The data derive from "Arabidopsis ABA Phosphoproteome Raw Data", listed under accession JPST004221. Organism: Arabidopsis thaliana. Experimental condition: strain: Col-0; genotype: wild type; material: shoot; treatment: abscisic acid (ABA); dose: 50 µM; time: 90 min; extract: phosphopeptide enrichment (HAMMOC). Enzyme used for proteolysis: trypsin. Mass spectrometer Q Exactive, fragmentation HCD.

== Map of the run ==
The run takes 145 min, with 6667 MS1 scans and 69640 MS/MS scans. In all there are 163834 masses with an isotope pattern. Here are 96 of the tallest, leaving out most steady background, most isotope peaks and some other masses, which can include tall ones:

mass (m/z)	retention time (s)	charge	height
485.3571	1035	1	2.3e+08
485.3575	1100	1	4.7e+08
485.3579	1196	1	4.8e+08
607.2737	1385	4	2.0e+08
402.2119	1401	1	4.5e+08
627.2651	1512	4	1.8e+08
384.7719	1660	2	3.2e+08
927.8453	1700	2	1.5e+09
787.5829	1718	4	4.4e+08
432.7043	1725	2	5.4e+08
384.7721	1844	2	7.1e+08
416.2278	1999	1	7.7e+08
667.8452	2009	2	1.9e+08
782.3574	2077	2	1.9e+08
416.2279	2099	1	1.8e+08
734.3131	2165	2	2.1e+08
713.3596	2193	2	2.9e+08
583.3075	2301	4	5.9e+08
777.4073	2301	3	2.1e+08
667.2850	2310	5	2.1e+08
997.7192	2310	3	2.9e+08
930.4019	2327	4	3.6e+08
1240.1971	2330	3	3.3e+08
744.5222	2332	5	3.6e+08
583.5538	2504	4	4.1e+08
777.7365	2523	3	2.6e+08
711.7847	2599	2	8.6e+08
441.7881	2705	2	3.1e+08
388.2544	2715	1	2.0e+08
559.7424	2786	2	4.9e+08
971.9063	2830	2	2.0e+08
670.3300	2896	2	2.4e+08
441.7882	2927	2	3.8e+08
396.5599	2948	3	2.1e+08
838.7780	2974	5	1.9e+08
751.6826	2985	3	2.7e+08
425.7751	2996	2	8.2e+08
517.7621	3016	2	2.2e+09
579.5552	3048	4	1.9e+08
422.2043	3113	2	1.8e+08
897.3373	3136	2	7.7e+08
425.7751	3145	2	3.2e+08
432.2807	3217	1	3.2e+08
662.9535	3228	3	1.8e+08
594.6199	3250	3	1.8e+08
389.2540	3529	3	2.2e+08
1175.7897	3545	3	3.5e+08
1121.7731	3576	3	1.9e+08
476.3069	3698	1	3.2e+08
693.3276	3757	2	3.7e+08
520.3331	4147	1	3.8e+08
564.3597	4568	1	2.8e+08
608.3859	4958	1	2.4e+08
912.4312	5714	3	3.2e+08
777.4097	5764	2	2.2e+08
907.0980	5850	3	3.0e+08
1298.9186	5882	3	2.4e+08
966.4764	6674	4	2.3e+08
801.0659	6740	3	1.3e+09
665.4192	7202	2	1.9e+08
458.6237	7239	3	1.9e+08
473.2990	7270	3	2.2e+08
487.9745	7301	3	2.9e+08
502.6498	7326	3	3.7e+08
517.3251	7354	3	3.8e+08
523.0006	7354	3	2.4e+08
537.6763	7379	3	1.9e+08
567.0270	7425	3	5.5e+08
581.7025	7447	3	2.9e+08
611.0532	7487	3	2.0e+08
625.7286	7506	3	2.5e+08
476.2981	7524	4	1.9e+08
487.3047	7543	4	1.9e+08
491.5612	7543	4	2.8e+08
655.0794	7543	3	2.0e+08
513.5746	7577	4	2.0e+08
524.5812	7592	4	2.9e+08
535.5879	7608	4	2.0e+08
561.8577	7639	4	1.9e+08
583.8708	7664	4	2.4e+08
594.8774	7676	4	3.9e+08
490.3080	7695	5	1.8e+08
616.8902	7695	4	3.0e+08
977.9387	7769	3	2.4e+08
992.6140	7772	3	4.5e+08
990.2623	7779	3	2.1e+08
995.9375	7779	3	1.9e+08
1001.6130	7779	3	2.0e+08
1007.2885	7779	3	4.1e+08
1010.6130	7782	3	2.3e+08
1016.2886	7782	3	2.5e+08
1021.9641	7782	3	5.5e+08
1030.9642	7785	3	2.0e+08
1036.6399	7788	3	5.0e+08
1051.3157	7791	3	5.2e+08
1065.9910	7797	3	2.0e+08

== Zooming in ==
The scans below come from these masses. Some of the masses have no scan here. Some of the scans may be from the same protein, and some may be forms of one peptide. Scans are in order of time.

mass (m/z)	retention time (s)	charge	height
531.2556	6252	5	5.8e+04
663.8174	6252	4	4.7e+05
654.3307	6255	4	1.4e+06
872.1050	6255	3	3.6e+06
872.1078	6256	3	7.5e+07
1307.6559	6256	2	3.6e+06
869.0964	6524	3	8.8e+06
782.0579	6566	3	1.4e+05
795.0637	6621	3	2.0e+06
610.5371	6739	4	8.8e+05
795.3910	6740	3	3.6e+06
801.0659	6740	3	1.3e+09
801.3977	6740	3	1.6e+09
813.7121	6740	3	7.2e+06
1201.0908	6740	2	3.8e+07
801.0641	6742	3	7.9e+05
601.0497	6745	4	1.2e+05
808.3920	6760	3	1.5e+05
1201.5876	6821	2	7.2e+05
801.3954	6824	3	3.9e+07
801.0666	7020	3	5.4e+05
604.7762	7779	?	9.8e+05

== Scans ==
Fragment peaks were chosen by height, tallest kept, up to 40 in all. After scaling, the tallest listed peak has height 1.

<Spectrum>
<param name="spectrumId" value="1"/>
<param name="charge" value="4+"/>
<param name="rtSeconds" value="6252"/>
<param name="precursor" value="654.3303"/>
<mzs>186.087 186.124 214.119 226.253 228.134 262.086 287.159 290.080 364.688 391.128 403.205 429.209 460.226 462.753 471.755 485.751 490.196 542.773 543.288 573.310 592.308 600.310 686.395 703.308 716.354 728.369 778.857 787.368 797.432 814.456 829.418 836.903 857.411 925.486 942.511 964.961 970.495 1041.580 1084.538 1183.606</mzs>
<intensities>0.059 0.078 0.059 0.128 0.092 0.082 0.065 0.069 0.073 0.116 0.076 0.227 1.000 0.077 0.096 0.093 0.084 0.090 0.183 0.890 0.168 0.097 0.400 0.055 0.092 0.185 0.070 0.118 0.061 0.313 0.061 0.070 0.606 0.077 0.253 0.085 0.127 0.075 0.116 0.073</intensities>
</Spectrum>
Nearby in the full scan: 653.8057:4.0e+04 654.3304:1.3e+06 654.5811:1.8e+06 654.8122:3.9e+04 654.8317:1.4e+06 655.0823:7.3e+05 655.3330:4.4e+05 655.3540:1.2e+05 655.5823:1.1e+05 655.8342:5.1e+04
Best hit: GRDTLGQEINVTC(cam)EVQQLLGNNR
Match confidence: 0.99
From: ATP synthase subunit beta, chloroplastic (atpB, P19366)
Peak labels:
- int GQ, 186.087
- int NV-CO, 186.124
- int NV, 214.119
- int IN, 228.134
- int TC(cam), 262.086
- y5++, 287.159
- int C(cam)E, 290.080
- b7++, 364.688
- int TC(cam)E, 391.128
- y3+, 403.205
- b8++, 429.209
- y4+, 460.226
- y8++, 471.755
- b9++, 485.751
- int VTC(cam)E, 490.196
- b10++, 542.773
- b5+, 543.288
- y5+, 573.310
- b11++, 592.308
- b6+, 600.310
- y6+, 686.395
- y12++, 716.354
- b7+, 728.369
- b14-NH3++, 778.857
- b14++, 787.368
- y7-NH3+, 797.432
- y7+, 814.456
- a8+, 829.418
- b15++, 836.903
- b8+, 857.411
- y8-NH3+, 925.486
- y8+, 942.511
- b17++, 964.961
- b9+, 970.495
- y9+, 1041.580
- b10+, 1084.538
- b11+, 1183.606

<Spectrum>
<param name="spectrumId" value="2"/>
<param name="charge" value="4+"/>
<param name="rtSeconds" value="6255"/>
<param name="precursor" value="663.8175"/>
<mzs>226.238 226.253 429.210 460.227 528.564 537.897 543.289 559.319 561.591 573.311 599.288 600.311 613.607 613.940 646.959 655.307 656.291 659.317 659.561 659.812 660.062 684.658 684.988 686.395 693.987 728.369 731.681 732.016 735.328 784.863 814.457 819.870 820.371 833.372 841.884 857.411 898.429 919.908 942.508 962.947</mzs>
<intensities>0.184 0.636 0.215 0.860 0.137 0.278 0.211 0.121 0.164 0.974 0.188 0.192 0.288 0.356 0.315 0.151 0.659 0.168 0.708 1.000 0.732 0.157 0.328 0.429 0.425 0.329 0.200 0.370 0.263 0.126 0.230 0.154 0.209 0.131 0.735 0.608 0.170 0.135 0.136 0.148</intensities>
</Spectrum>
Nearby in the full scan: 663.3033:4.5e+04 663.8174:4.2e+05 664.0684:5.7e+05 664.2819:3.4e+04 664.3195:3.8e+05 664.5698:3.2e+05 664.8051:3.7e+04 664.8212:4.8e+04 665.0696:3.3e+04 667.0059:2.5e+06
Against scan 1, the neutral mass is about 37.95 Da heavier. Recurring here: scan 1's b7+, b8+, b8++, y4+, y5+, y6+, y7+ and y8+. Moved by the same mass, divided by the ion's charge: that scan's y12++ to 735.328.
Best hit: GRDTLGQEINVTC(cam)EVQQLLGNNR and a calcium ion in place of two protons (+37.947 Da), position not fixed by the fragments
Match confidence: 0.90
From: ATP synthase subunit beta, chloroplastic (atpB, P19366)
Peak labels:
- b8++, 429.210
- y4+, 460.227
- b5+, 543.289
- y5+, 573.311
- b6+, 600.311
- p-H2O++++, 659.317
- p-NH3++++, 659.561
- p-NH3++++ isotope, 659.812
- p-NH3++++ 2nd isotope, 660.062
- y6+, 686.395
- b7+, 728.369
- y12++, 735.328
- y13++, 784.863
- y7+, 814.457
- y14-NH3++, 833.372
- y14++, 841.884
- b8+, 857.411
- y15++, 898.429
- b16++, 919.908
- y8+, 942.508
- y16++, 962.947

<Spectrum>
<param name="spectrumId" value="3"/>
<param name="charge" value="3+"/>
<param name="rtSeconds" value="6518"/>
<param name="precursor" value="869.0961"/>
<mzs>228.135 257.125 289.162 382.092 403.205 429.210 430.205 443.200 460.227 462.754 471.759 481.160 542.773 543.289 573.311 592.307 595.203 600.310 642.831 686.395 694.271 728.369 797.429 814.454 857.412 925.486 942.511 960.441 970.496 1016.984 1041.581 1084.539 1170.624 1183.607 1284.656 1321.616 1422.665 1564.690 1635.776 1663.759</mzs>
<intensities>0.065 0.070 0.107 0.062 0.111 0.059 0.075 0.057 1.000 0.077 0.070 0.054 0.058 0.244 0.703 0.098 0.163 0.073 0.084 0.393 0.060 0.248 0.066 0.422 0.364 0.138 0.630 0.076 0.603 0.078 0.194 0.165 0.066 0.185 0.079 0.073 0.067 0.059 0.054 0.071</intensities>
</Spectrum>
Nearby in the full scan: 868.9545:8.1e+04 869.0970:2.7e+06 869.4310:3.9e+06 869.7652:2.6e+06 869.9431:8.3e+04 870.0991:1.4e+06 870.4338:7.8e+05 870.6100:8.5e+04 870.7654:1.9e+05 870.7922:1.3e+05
Relative to scan 1, the neutral mass is about 9.03 Da lighter. Recurring here: that scan's y3+, y4+, y5+, y6+, y7+, y8+, y8++ and y9+. Shifted by that mass, divided by the ion's charge: that scan's b17++ to 960.441.
Best hit: GRDTLGQEINVTC(triox)EVQQLLGNNR
Match confidence: 0.90
From: ATP synthase subunit beta, chloroplastic (atpB, P19366)
Peak labels:
- int IN, 228.135
- int QQ, 257.125
- y2+, 289.162
- int TC(triox)E, 382.092
- y3+, 403.205
- b8++, 429.210
- b4+, 430.205
- y4-NH3+, 443.200
- y4+, 460.227
- y8++, 471.759
- int VTC(triox)E, 481.160
- b10++, 542.773
- b5+, 543.289
- y5+, 573.311
- b11++, 592.307
- b6+, 600.310
- b12++, 642.831
- y6+, 686.395
- b7+, 728.369
- y7-NH3+, 797.429
- y7+, 814.454
- b8+, 857.412
- y8-NH3+, 925.486
- y8+, 942.511
- b17++, 960.441
- b9+, 970.496
- b18++, 1016.984
- y9+, 1041.581
- b10+, 1084.539
- y10+, 1170.624
- b11+, 1183.607
- b12+, 1284.656
- y11+, 1321.616
- y12+, 1422.665
- b14+, 1564.690
- y14+, 1635.776
- b15+, 1663.759

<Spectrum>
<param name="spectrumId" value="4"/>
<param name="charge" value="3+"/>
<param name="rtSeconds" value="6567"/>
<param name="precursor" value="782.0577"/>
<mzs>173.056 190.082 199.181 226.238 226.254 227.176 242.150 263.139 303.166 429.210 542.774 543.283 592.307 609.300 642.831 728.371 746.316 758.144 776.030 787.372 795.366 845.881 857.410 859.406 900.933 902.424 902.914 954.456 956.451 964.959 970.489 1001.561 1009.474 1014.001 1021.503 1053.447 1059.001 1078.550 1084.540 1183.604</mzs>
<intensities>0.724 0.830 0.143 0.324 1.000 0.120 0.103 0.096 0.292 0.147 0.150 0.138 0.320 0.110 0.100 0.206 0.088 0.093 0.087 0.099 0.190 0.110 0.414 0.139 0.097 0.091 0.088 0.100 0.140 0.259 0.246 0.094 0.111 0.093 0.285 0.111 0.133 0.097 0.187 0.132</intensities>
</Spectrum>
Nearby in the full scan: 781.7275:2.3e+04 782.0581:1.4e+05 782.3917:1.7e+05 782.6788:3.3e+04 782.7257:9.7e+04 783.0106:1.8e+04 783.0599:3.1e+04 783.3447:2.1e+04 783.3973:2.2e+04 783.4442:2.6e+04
Against scan 1, the neutral mass is about 270.14 Da lighter. Shared peaks include that scan's b8++, b9+, b10+, b10++, b11+, b11++, b14++ and b17++. Moved by the same mass: scan 1's y4+ to 190.082 (y2+ here), y5+ to 303.166 (y3+ here).
Best hit: GRDTLGQEINVTC(cam)EVQQLLGN
Match confidence: 0.99
From: ATP synthase subunit beta, chloroplastic (atpB, P19366)
Peak labels:
- y2-NH3+, 173.056
- y2+, 190.082
- int LL-CO, 199.181
- int LL, 227.176
- int QL, 242.150
- b5-H2O++, 263.139
- y3+, 303.166
- b8++, 429.210
- b10++, 542.774
- b5+, 543.283
- b11++, 592.307
- b12++, 642.831
- b7+, 728.371
- b14++, 787.372
- b8+, 857.410
- b16++, 900.933
- b17-NH3++, 956.451
- b17++, 964.959
- b9+, 970.489
- b18++, 1021.503
- b10+, 1084.540
- b11+, 1183.604

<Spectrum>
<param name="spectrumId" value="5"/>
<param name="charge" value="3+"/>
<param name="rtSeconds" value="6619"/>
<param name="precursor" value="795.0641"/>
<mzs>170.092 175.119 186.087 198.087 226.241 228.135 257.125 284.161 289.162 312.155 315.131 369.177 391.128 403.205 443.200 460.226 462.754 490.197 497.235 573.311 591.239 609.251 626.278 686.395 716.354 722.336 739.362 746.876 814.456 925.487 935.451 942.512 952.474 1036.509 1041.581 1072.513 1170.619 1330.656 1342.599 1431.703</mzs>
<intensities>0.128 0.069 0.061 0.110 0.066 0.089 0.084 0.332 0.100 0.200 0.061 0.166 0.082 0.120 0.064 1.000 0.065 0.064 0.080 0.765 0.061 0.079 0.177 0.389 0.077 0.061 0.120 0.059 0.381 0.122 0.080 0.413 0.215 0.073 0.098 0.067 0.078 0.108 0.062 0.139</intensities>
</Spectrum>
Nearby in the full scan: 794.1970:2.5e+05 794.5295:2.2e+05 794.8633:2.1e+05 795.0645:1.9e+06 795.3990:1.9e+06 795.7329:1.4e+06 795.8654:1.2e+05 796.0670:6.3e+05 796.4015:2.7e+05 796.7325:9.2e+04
Against scan 1, the neutral mass is about 231.12 Da lighter. Shared peaks include scan 1's y3+, y4+, y5+, y6+, y7+, y8+, y9+ and y12++. Moved by the same mass: that scan's b7+ to 497.235 (b5+ here), b8+ to 626.278 (b6+ here), b9+ to 739.362 (b7+ here), b11+ to 952.474 (b9+ here).
Best hit: DT(-h2o)LGQEINVTC(cam)EVQQLLGNNR
Match confidence: 0.60
Could also be: D(-h2o)TLGQEINVTC(cam)EVQQLLGNNR, 0.30
The doubt is over which residue is modified.
From: ATP synthase subunit beta, chloroplastic (atpB, P19366)
Peak labels under the best match:
- y1+, 175.119
- int GQ, 186.087
- int IN, 228.135
- int QQ, 257.125
- a3+, 284.161
- y2+, 289.162
- b3+, 312.155
- int GQE, 315.131
- b4+, 369.177
- int TC(cam)E, 391.128
- y3+, 403.205
- y4-NH3+, 443.200
- y4+, 460.226
- int VTC(cam)E, 490.197
- b5+, 497.235
- y5+, 573.311
- b6-NH3+, 609.251
- b6+, 626.278
- y6+, 686.395
- y12++, 716.354
- b7-NH3+, 722.336
- b7+, 739.362
- y7+, 814.456
- y8-NH3+, 925.487
- b9-NH3+, 935.451
- y8+, 942.512
- b9+, 952.474
- y18++, 1036.509
- y9+, 1041.581
- y10+, 1170.619
- y11+, 1330.656
- b12+, 1342.599
- y12+, 1431.703

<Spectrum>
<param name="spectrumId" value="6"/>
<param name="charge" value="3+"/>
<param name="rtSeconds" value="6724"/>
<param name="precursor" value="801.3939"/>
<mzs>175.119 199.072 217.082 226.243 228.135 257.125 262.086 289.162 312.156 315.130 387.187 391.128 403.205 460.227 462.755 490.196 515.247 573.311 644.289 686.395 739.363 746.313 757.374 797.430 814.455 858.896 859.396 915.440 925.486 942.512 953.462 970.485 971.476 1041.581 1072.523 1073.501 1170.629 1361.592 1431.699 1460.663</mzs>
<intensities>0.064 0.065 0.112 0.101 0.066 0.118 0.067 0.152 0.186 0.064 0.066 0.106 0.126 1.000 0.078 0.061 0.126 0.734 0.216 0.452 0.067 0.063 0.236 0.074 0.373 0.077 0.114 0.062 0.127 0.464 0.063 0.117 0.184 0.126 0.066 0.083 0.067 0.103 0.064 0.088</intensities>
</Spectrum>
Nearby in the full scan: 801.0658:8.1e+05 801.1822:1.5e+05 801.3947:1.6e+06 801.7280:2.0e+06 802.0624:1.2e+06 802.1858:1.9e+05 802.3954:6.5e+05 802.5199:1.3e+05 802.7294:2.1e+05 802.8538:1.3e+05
Relative to scan 1, this peptide measures about 212.13 Da lighter. Recurring here: scan 1's y3+, y4+, y5+, y6+, y7+, y8+ and y9+. Shifted by that mass: scan 1's b11+ to 971.476 (b9+ here).
Best hit: DTLGQEIN(deam)VTC(cam)EVQQLLGNNR
Match confidence: 0.95
From: ATP synthase subunit beta, chloroplastic (atpB, P19366)
Peak labels:
- y1+, 175.119
- b2-H2O+, 199.072
- b2+, 217.082
- int VQ, 228.135
- int QQ, 257.125
- int TC(cam), 262.086
- y2+, 289.162
- b3-H2O+, 312.156
- int GQE, 315.130
- b4+, 387.187
- int TC(cam)E, 391.128
- y3+, 403.205
- y4+, 460.227
- int VTC(cam)E, 490.196
- b5+, 515.247
- y5+, 573.311
- b6+, 644.289
- y6+, 686.395
- b7-H2O+, 739.363
- b7+, 757.374
- y7-NH3+, 797.430
- y7+, 814.455
- y8-NH3+, 925.486
- y8+, 942.512
- b9-H2O+, 953.462
- b9+, 971.476
- y9+, 1041.581
- b10+, 1072.523
- y10+, 1170.629
- b12+, 1361.592
- y12+, 1431.699
- b13+, 1460.663

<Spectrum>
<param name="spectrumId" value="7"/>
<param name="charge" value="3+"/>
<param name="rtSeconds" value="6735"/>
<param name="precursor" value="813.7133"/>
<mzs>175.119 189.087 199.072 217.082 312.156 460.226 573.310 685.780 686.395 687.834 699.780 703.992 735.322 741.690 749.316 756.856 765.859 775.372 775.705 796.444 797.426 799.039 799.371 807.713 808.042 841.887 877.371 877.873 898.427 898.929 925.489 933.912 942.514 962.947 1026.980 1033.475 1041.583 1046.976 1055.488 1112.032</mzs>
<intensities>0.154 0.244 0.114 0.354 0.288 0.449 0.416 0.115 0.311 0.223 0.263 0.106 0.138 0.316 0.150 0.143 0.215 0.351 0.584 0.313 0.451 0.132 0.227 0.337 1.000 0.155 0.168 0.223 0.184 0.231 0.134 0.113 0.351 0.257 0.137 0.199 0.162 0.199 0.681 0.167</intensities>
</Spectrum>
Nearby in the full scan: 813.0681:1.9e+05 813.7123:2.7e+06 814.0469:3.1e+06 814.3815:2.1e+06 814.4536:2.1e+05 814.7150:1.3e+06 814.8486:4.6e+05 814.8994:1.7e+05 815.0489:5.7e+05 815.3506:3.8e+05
Compared with scan 2, this peptide measures about 213.12 Da lighter. The peaks in common include that scan's y4+, y5+, y6+, y8+, y12++, y14++, y15++ and y16++.
Best hit: DTLGQEINVTC(cam)EVQQLLGNNR and a calcium ion in place of two protons (+37.947 Da), position not fixed by the fragments
Match confidence: 0.90
From: ATP synthase subunit beta, chloroplastic (atpB, P19366)
Peak labels:
- y1+, 175.119
- a2+, 189.087
- b2-H2O+, 199.072
- b2+, 217.082
- b3-H2O+, 312.156
- y4+, 460.226
- y5+, 573.310
- y6+, 686.395
- y18+++, 703.992
- y12++, 735.322
- y19+++, 741.690
- y20+++, 775.372
- y20+++ isotope, 775.705
- y7-NH3+, 797.426
- p-H2O+++, 807.713
- p-NH3+++, 808.042
- y14++, 841.887
- y15++, 898.427
- y15++ isotope, 898.929
- y8-NH3+, 925.489
- y8+, 942.514
- y16++, 962.947
- y17++, 1026.980
- y9+, 1041.583
- y18-NH3++, 1046.976
- y18++, 1055.488
- y19++, 1112.032

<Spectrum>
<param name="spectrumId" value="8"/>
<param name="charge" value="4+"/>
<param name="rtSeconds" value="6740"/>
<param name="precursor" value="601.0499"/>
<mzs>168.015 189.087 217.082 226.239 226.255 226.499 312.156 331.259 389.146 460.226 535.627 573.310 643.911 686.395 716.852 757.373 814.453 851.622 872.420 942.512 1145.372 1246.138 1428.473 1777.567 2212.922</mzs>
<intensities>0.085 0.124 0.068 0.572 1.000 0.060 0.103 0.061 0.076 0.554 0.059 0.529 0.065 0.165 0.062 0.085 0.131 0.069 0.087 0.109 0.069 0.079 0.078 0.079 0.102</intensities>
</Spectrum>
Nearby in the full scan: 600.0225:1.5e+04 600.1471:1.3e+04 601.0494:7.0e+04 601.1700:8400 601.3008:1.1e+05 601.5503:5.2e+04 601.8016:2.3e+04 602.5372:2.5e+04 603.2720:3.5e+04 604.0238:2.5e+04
Against scan 6, the neutral mass is about 0.99 Da lighter. The peaks in common include scan 6's b2+, b7+, y4+, y5+, y6+, y7+ and y8+.
Best hit: DTLGQEINVTC(cam)EVQQLLGNNR
Match confidence: 0.90
From: ATP synthase subunit beta, chloroplastic (atpB, P19366)
Peak labels:
- a2+, 189.087
- b2+, 217.082
- b3-H2O+, 312.156
- int C(cam)EV, 389.146
- y4+, 460.226
- y5+, 573.310
- y6+, 686.395
- b7+, 757.373
- y7+, 814.453
- y8+, 942.512

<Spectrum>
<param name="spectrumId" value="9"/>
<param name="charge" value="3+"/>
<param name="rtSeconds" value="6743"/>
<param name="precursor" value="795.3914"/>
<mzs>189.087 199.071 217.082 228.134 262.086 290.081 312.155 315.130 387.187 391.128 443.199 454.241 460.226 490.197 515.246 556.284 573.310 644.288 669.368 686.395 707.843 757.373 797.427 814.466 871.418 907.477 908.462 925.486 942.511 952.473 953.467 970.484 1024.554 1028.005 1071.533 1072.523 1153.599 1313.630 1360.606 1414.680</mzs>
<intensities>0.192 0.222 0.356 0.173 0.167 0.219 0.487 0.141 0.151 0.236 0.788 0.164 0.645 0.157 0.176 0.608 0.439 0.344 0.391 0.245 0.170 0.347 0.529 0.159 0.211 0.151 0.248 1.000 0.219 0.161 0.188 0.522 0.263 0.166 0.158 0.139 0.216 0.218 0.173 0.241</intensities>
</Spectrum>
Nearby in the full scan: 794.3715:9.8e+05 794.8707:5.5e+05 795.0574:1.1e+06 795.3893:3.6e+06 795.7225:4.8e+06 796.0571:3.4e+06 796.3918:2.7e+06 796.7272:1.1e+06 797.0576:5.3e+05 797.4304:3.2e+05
Best hit: no peptide assigned

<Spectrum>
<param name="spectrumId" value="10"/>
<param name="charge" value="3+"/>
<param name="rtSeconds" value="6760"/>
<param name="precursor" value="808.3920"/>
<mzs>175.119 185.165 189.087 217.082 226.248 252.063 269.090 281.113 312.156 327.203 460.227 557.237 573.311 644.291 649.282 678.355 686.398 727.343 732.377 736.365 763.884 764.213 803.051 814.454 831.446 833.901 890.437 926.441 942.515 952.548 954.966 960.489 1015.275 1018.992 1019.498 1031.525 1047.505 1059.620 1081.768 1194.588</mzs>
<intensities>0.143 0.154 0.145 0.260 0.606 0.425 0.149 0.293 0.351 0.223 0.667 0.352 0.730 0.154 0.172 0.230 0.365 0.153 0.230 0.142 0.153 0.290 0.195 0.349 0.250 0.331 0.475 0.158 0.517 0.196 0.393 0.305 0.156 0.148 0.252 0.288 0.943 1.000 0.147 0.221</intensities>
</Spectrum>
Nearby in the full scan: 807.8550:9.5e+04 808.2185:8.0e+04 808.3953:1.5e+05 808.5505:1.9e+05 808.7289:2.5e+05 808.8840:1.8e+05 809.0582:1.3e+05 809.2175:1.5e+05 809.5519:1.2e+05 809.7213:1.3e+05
Relative to scan 8, this peptide measures about 21.98 Da heavier. The peaks in common include that scan's b2+, y4+, y5+, y6+, y7+ and y8+.
Best hit: DTLGQEINVTC(cam)EVQQLLGNNR + a sodium ion in place of a proton (+21.982 Da) (site open)
Match confidence: 0.90
From: ATP synthase subunit beta, chloroplastic (atpB, P19366)
Peak labels:
- y1+, 175.119
- a2+, 189.087
- b2+, 217.082
- b3-H2O+, 312.156
- int INV, 327.203
- y4+, 460.227
- y5+, 573.311
- b6+, 644.291
- y6+, 686.398
- y12++, 727.343
- y19+++, 736.365
- y7+, 814.454
- y14++, 833.901
- y15++, 890.437
- y8+, 942.515
- y16++, 954.966
- y17++, 1018.992
- y17++ isotope, 1019.498
- y18++, 1047.505

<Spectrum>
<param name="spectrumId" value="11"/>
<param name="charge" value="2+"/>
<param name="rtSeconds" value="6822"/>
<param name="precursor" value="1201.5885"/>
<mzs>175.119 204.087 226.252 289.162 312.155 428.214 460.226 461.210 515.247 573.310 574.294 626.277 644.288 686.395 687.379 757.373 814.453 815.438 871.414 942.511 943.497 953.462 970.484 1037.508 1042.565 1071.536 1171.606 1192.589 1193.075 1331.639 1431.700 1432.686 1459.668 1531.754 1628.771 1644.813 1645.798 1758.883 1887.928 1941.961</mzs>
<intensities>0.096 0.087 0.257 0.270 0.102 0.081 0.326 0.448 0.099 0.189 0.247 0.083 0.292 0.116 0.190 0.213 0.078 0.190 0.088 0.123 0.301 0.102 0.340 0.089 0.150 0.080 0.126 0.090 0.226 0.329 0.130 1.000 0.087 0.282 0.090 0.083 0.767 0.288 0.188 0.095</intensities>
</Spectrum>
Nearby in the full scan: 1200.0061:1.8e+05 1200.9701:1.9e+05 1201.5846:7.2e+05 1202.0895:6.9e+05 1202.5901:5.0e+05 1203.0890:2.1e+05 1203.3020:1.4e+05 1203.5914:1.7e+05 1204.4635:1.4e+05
Same neutral mass as scan 6, at another charge, but 2 min later. A modification may sit on another residue here, which would move the fragments between the two sites. Shared peaks include scan 6's b5+, b6+, b7+, y1+ and y2+.
Best hit: DTLGQEINVTC(cam)EVQQLLGN(deam)NR
Match confidence: 0.90
From: ATP synthase subunit beta, chloroplastic (atpB, P19366)
Peak labels:
- y1+, 175.119
- y2+, 289.162
- b3-H2O+, 312.155
- int LGQE, 428.214
- y4+, 461.210
- b5+, 515.247
- y5+, 574.294
- b6-H2O+, 626.277
- b6+, 644.288
- y6+, 687.379
- b7+, 757.373
- y7+, 815.438
- b8+, 871.414
- y8+, 943.497
- b9-NH3+, 953.462
- b9+, 970.484
- y9+, 1042.565
- b10+, 1071.536
- y10+, 1171.606
- p-H2O++, 1192.589
- p-NH3++, 1193.075
- y11+, 1331.639
- y12+, 1432.686
- b13+, 1459.668
- y13+, 1531.754
- y14-NH3+, 1628.771
- y14+, 1645.798
- y15+, 1758.883
- y16+, 1887.928
- b17+, 1941.961

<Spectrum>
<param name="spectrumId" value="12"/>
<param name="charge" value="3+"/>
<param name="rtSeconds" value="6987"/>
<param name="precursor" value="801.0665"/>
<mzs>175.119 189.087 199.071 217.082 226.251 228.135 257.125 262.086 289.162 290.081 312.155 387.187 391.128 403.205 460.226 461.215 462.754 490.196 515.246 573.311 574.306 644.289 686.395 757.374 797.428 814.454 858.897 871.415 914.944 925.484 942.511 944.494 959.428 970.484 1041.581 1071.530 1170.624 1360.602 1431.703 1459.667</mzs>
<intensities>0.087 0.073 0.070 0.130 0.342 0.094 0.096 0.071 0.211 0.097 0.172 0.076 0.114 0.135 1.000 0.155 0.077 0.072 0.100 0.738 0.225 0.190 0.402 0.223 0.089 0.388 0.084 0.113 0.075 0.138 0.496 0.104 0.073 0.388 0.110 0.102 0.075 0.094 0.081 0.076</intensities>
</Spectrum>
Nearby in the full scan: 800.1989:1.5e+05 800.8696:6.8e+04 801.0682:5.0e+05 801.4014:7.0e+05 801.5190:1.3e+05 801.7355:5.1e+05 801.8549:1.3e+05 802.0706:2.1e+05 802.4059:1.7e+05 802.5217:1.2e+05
Same neutral mass as scan 8, in a different charge state, but 4 min later. The peaks in common include that scan's b2+, b7+, y4+, y5+, y6+, y7+ and y8+.
Best hit: DTLGQEINVTC(cam)EVQQLLGNNR
Match confidence: 0.99
From: ATP synthase subunit beta, chloroplastic (atpB, P19366)
Peak labels:
- y1+, 175.119
- a2+, 189.087
- b2-H2O+, 199.071
- b2+, 217.082
- int IN, 228.135
- int QQ, 257.125
- int TC(cam), 262.086
- y2+, 289.162
- int C(cam)E, 290.081
- b3-H2O+, 312.155
- b4+, 387.187
- int TC(cam)E, 391.128
- y3+, 403.205
- y4+, 460.226
- int VTC(cam)E, 490.196
- b5+, 515.246
- y5+, 573.311
- b6+, 644.289
- y6+, 686.395
- b7+, 757.374
- y7-NH3+, 797.428
- y7+, 814.454
- b8+, 871.415
- y8-NH3+, 925.484
- y8+, 942.511
- b9+, 970.484
- y9+, 1041.581
- b10+, 1071.530
- y10+, 1170.624
- b12+, 1360.602
- y12+, 1431.703
- b13+, 1459.667

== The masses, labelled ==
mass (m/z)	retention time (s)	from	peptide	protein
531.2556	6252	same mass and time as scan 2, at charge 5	GRDTLGQEINVTC(cam)EVQQLLGNNR and a calcium ion in place of two protons (+37.947 Da), position not fixed by the fragments	atpB
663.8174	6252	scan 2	GRDTLGQEINVTC(cam)EVQQLLGNNR plus a calcium ion in place of two protons (+37.947 Da), site not determined	atpB
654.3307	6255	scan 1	GRDTLGQEINVTC(cam)EVQQLLGNNR	atpB
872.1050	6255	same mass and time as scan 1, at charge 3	GRDTLGQEINVTC(cam)EVQQLLGNNR	atpB
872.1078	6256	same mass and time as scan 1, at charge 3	GRDTLGQEINVTC(cam)EVQQLLGNNR	atpB
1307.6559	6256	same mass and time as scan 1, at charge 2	GRDTLGQEINVTC(cam)EVQQLLGNNR	atpB
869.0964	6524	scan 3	GRDTLGQEINVTC(triox)EVQQLLGNNR	atpB
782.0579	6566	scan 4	GRDTLGQEINVTC(cam)EVQQLLGN	atpB
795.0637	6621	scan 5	DT(-h2o)LGQEINVTC(cam)EVQQLLGNNR (site uncertain)	atpB
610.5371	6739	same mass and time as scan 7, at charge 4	DTLGQEINVTC(cam)EVQQLLGNNR + a calcium ion in place of two protons (+37.947 Da) (site open)	atpB
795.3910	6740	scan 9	not assigned	-
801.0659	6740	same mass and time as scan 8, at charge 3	DTLGQEINVTC(cam)EVQQLLGNNR	atpB
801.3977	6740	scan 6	DTLGQEIN(deam)VTC(cam)EVQQLLGNNR	atpB
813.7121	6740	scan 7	DTLGQEINVTC(cam)EVQQLLGNNR + a calcium ion in place of two protons (+37.947 Da) (site open)	atpB
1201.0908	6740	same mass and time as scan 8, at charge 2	DTLGQEINVTC(cam)EVQQLLGNNR	atpB
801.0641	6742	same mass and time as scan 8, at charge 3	DTLGQEINVTC(cam)EVQQLLGNNR	atpB
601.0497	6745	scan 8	DTLGQEINVTC(cam)EVQQLLGNNR	atpB
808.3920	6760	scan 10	DTLGQEINVTC(cam)EVQQLLGNNR plus a sodium ion in place of a proton (+21.982 Da), site not determined	atpB
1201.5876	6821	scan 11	DTLGQEINVTC(cam)EVQQLLGN(deam)NR	atpB
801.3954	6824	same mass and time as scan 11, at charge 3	DTLGQEINVTC(cam)EVQQLLGN(deam)NR	atpB
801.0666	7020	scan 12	DTLGQEINVTC(cam)EVQQLLGNNR	atpB
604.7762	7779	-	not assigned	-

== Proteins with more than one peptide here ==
- Scans 1, 2, 3, 4, 5, 6, 7, 8, 10, 11 and 12: 3 peptides of ATP synthase subunit beta, chloroplastic (atpB, P19366). These scans cover residues 51-73 of its 498 residues.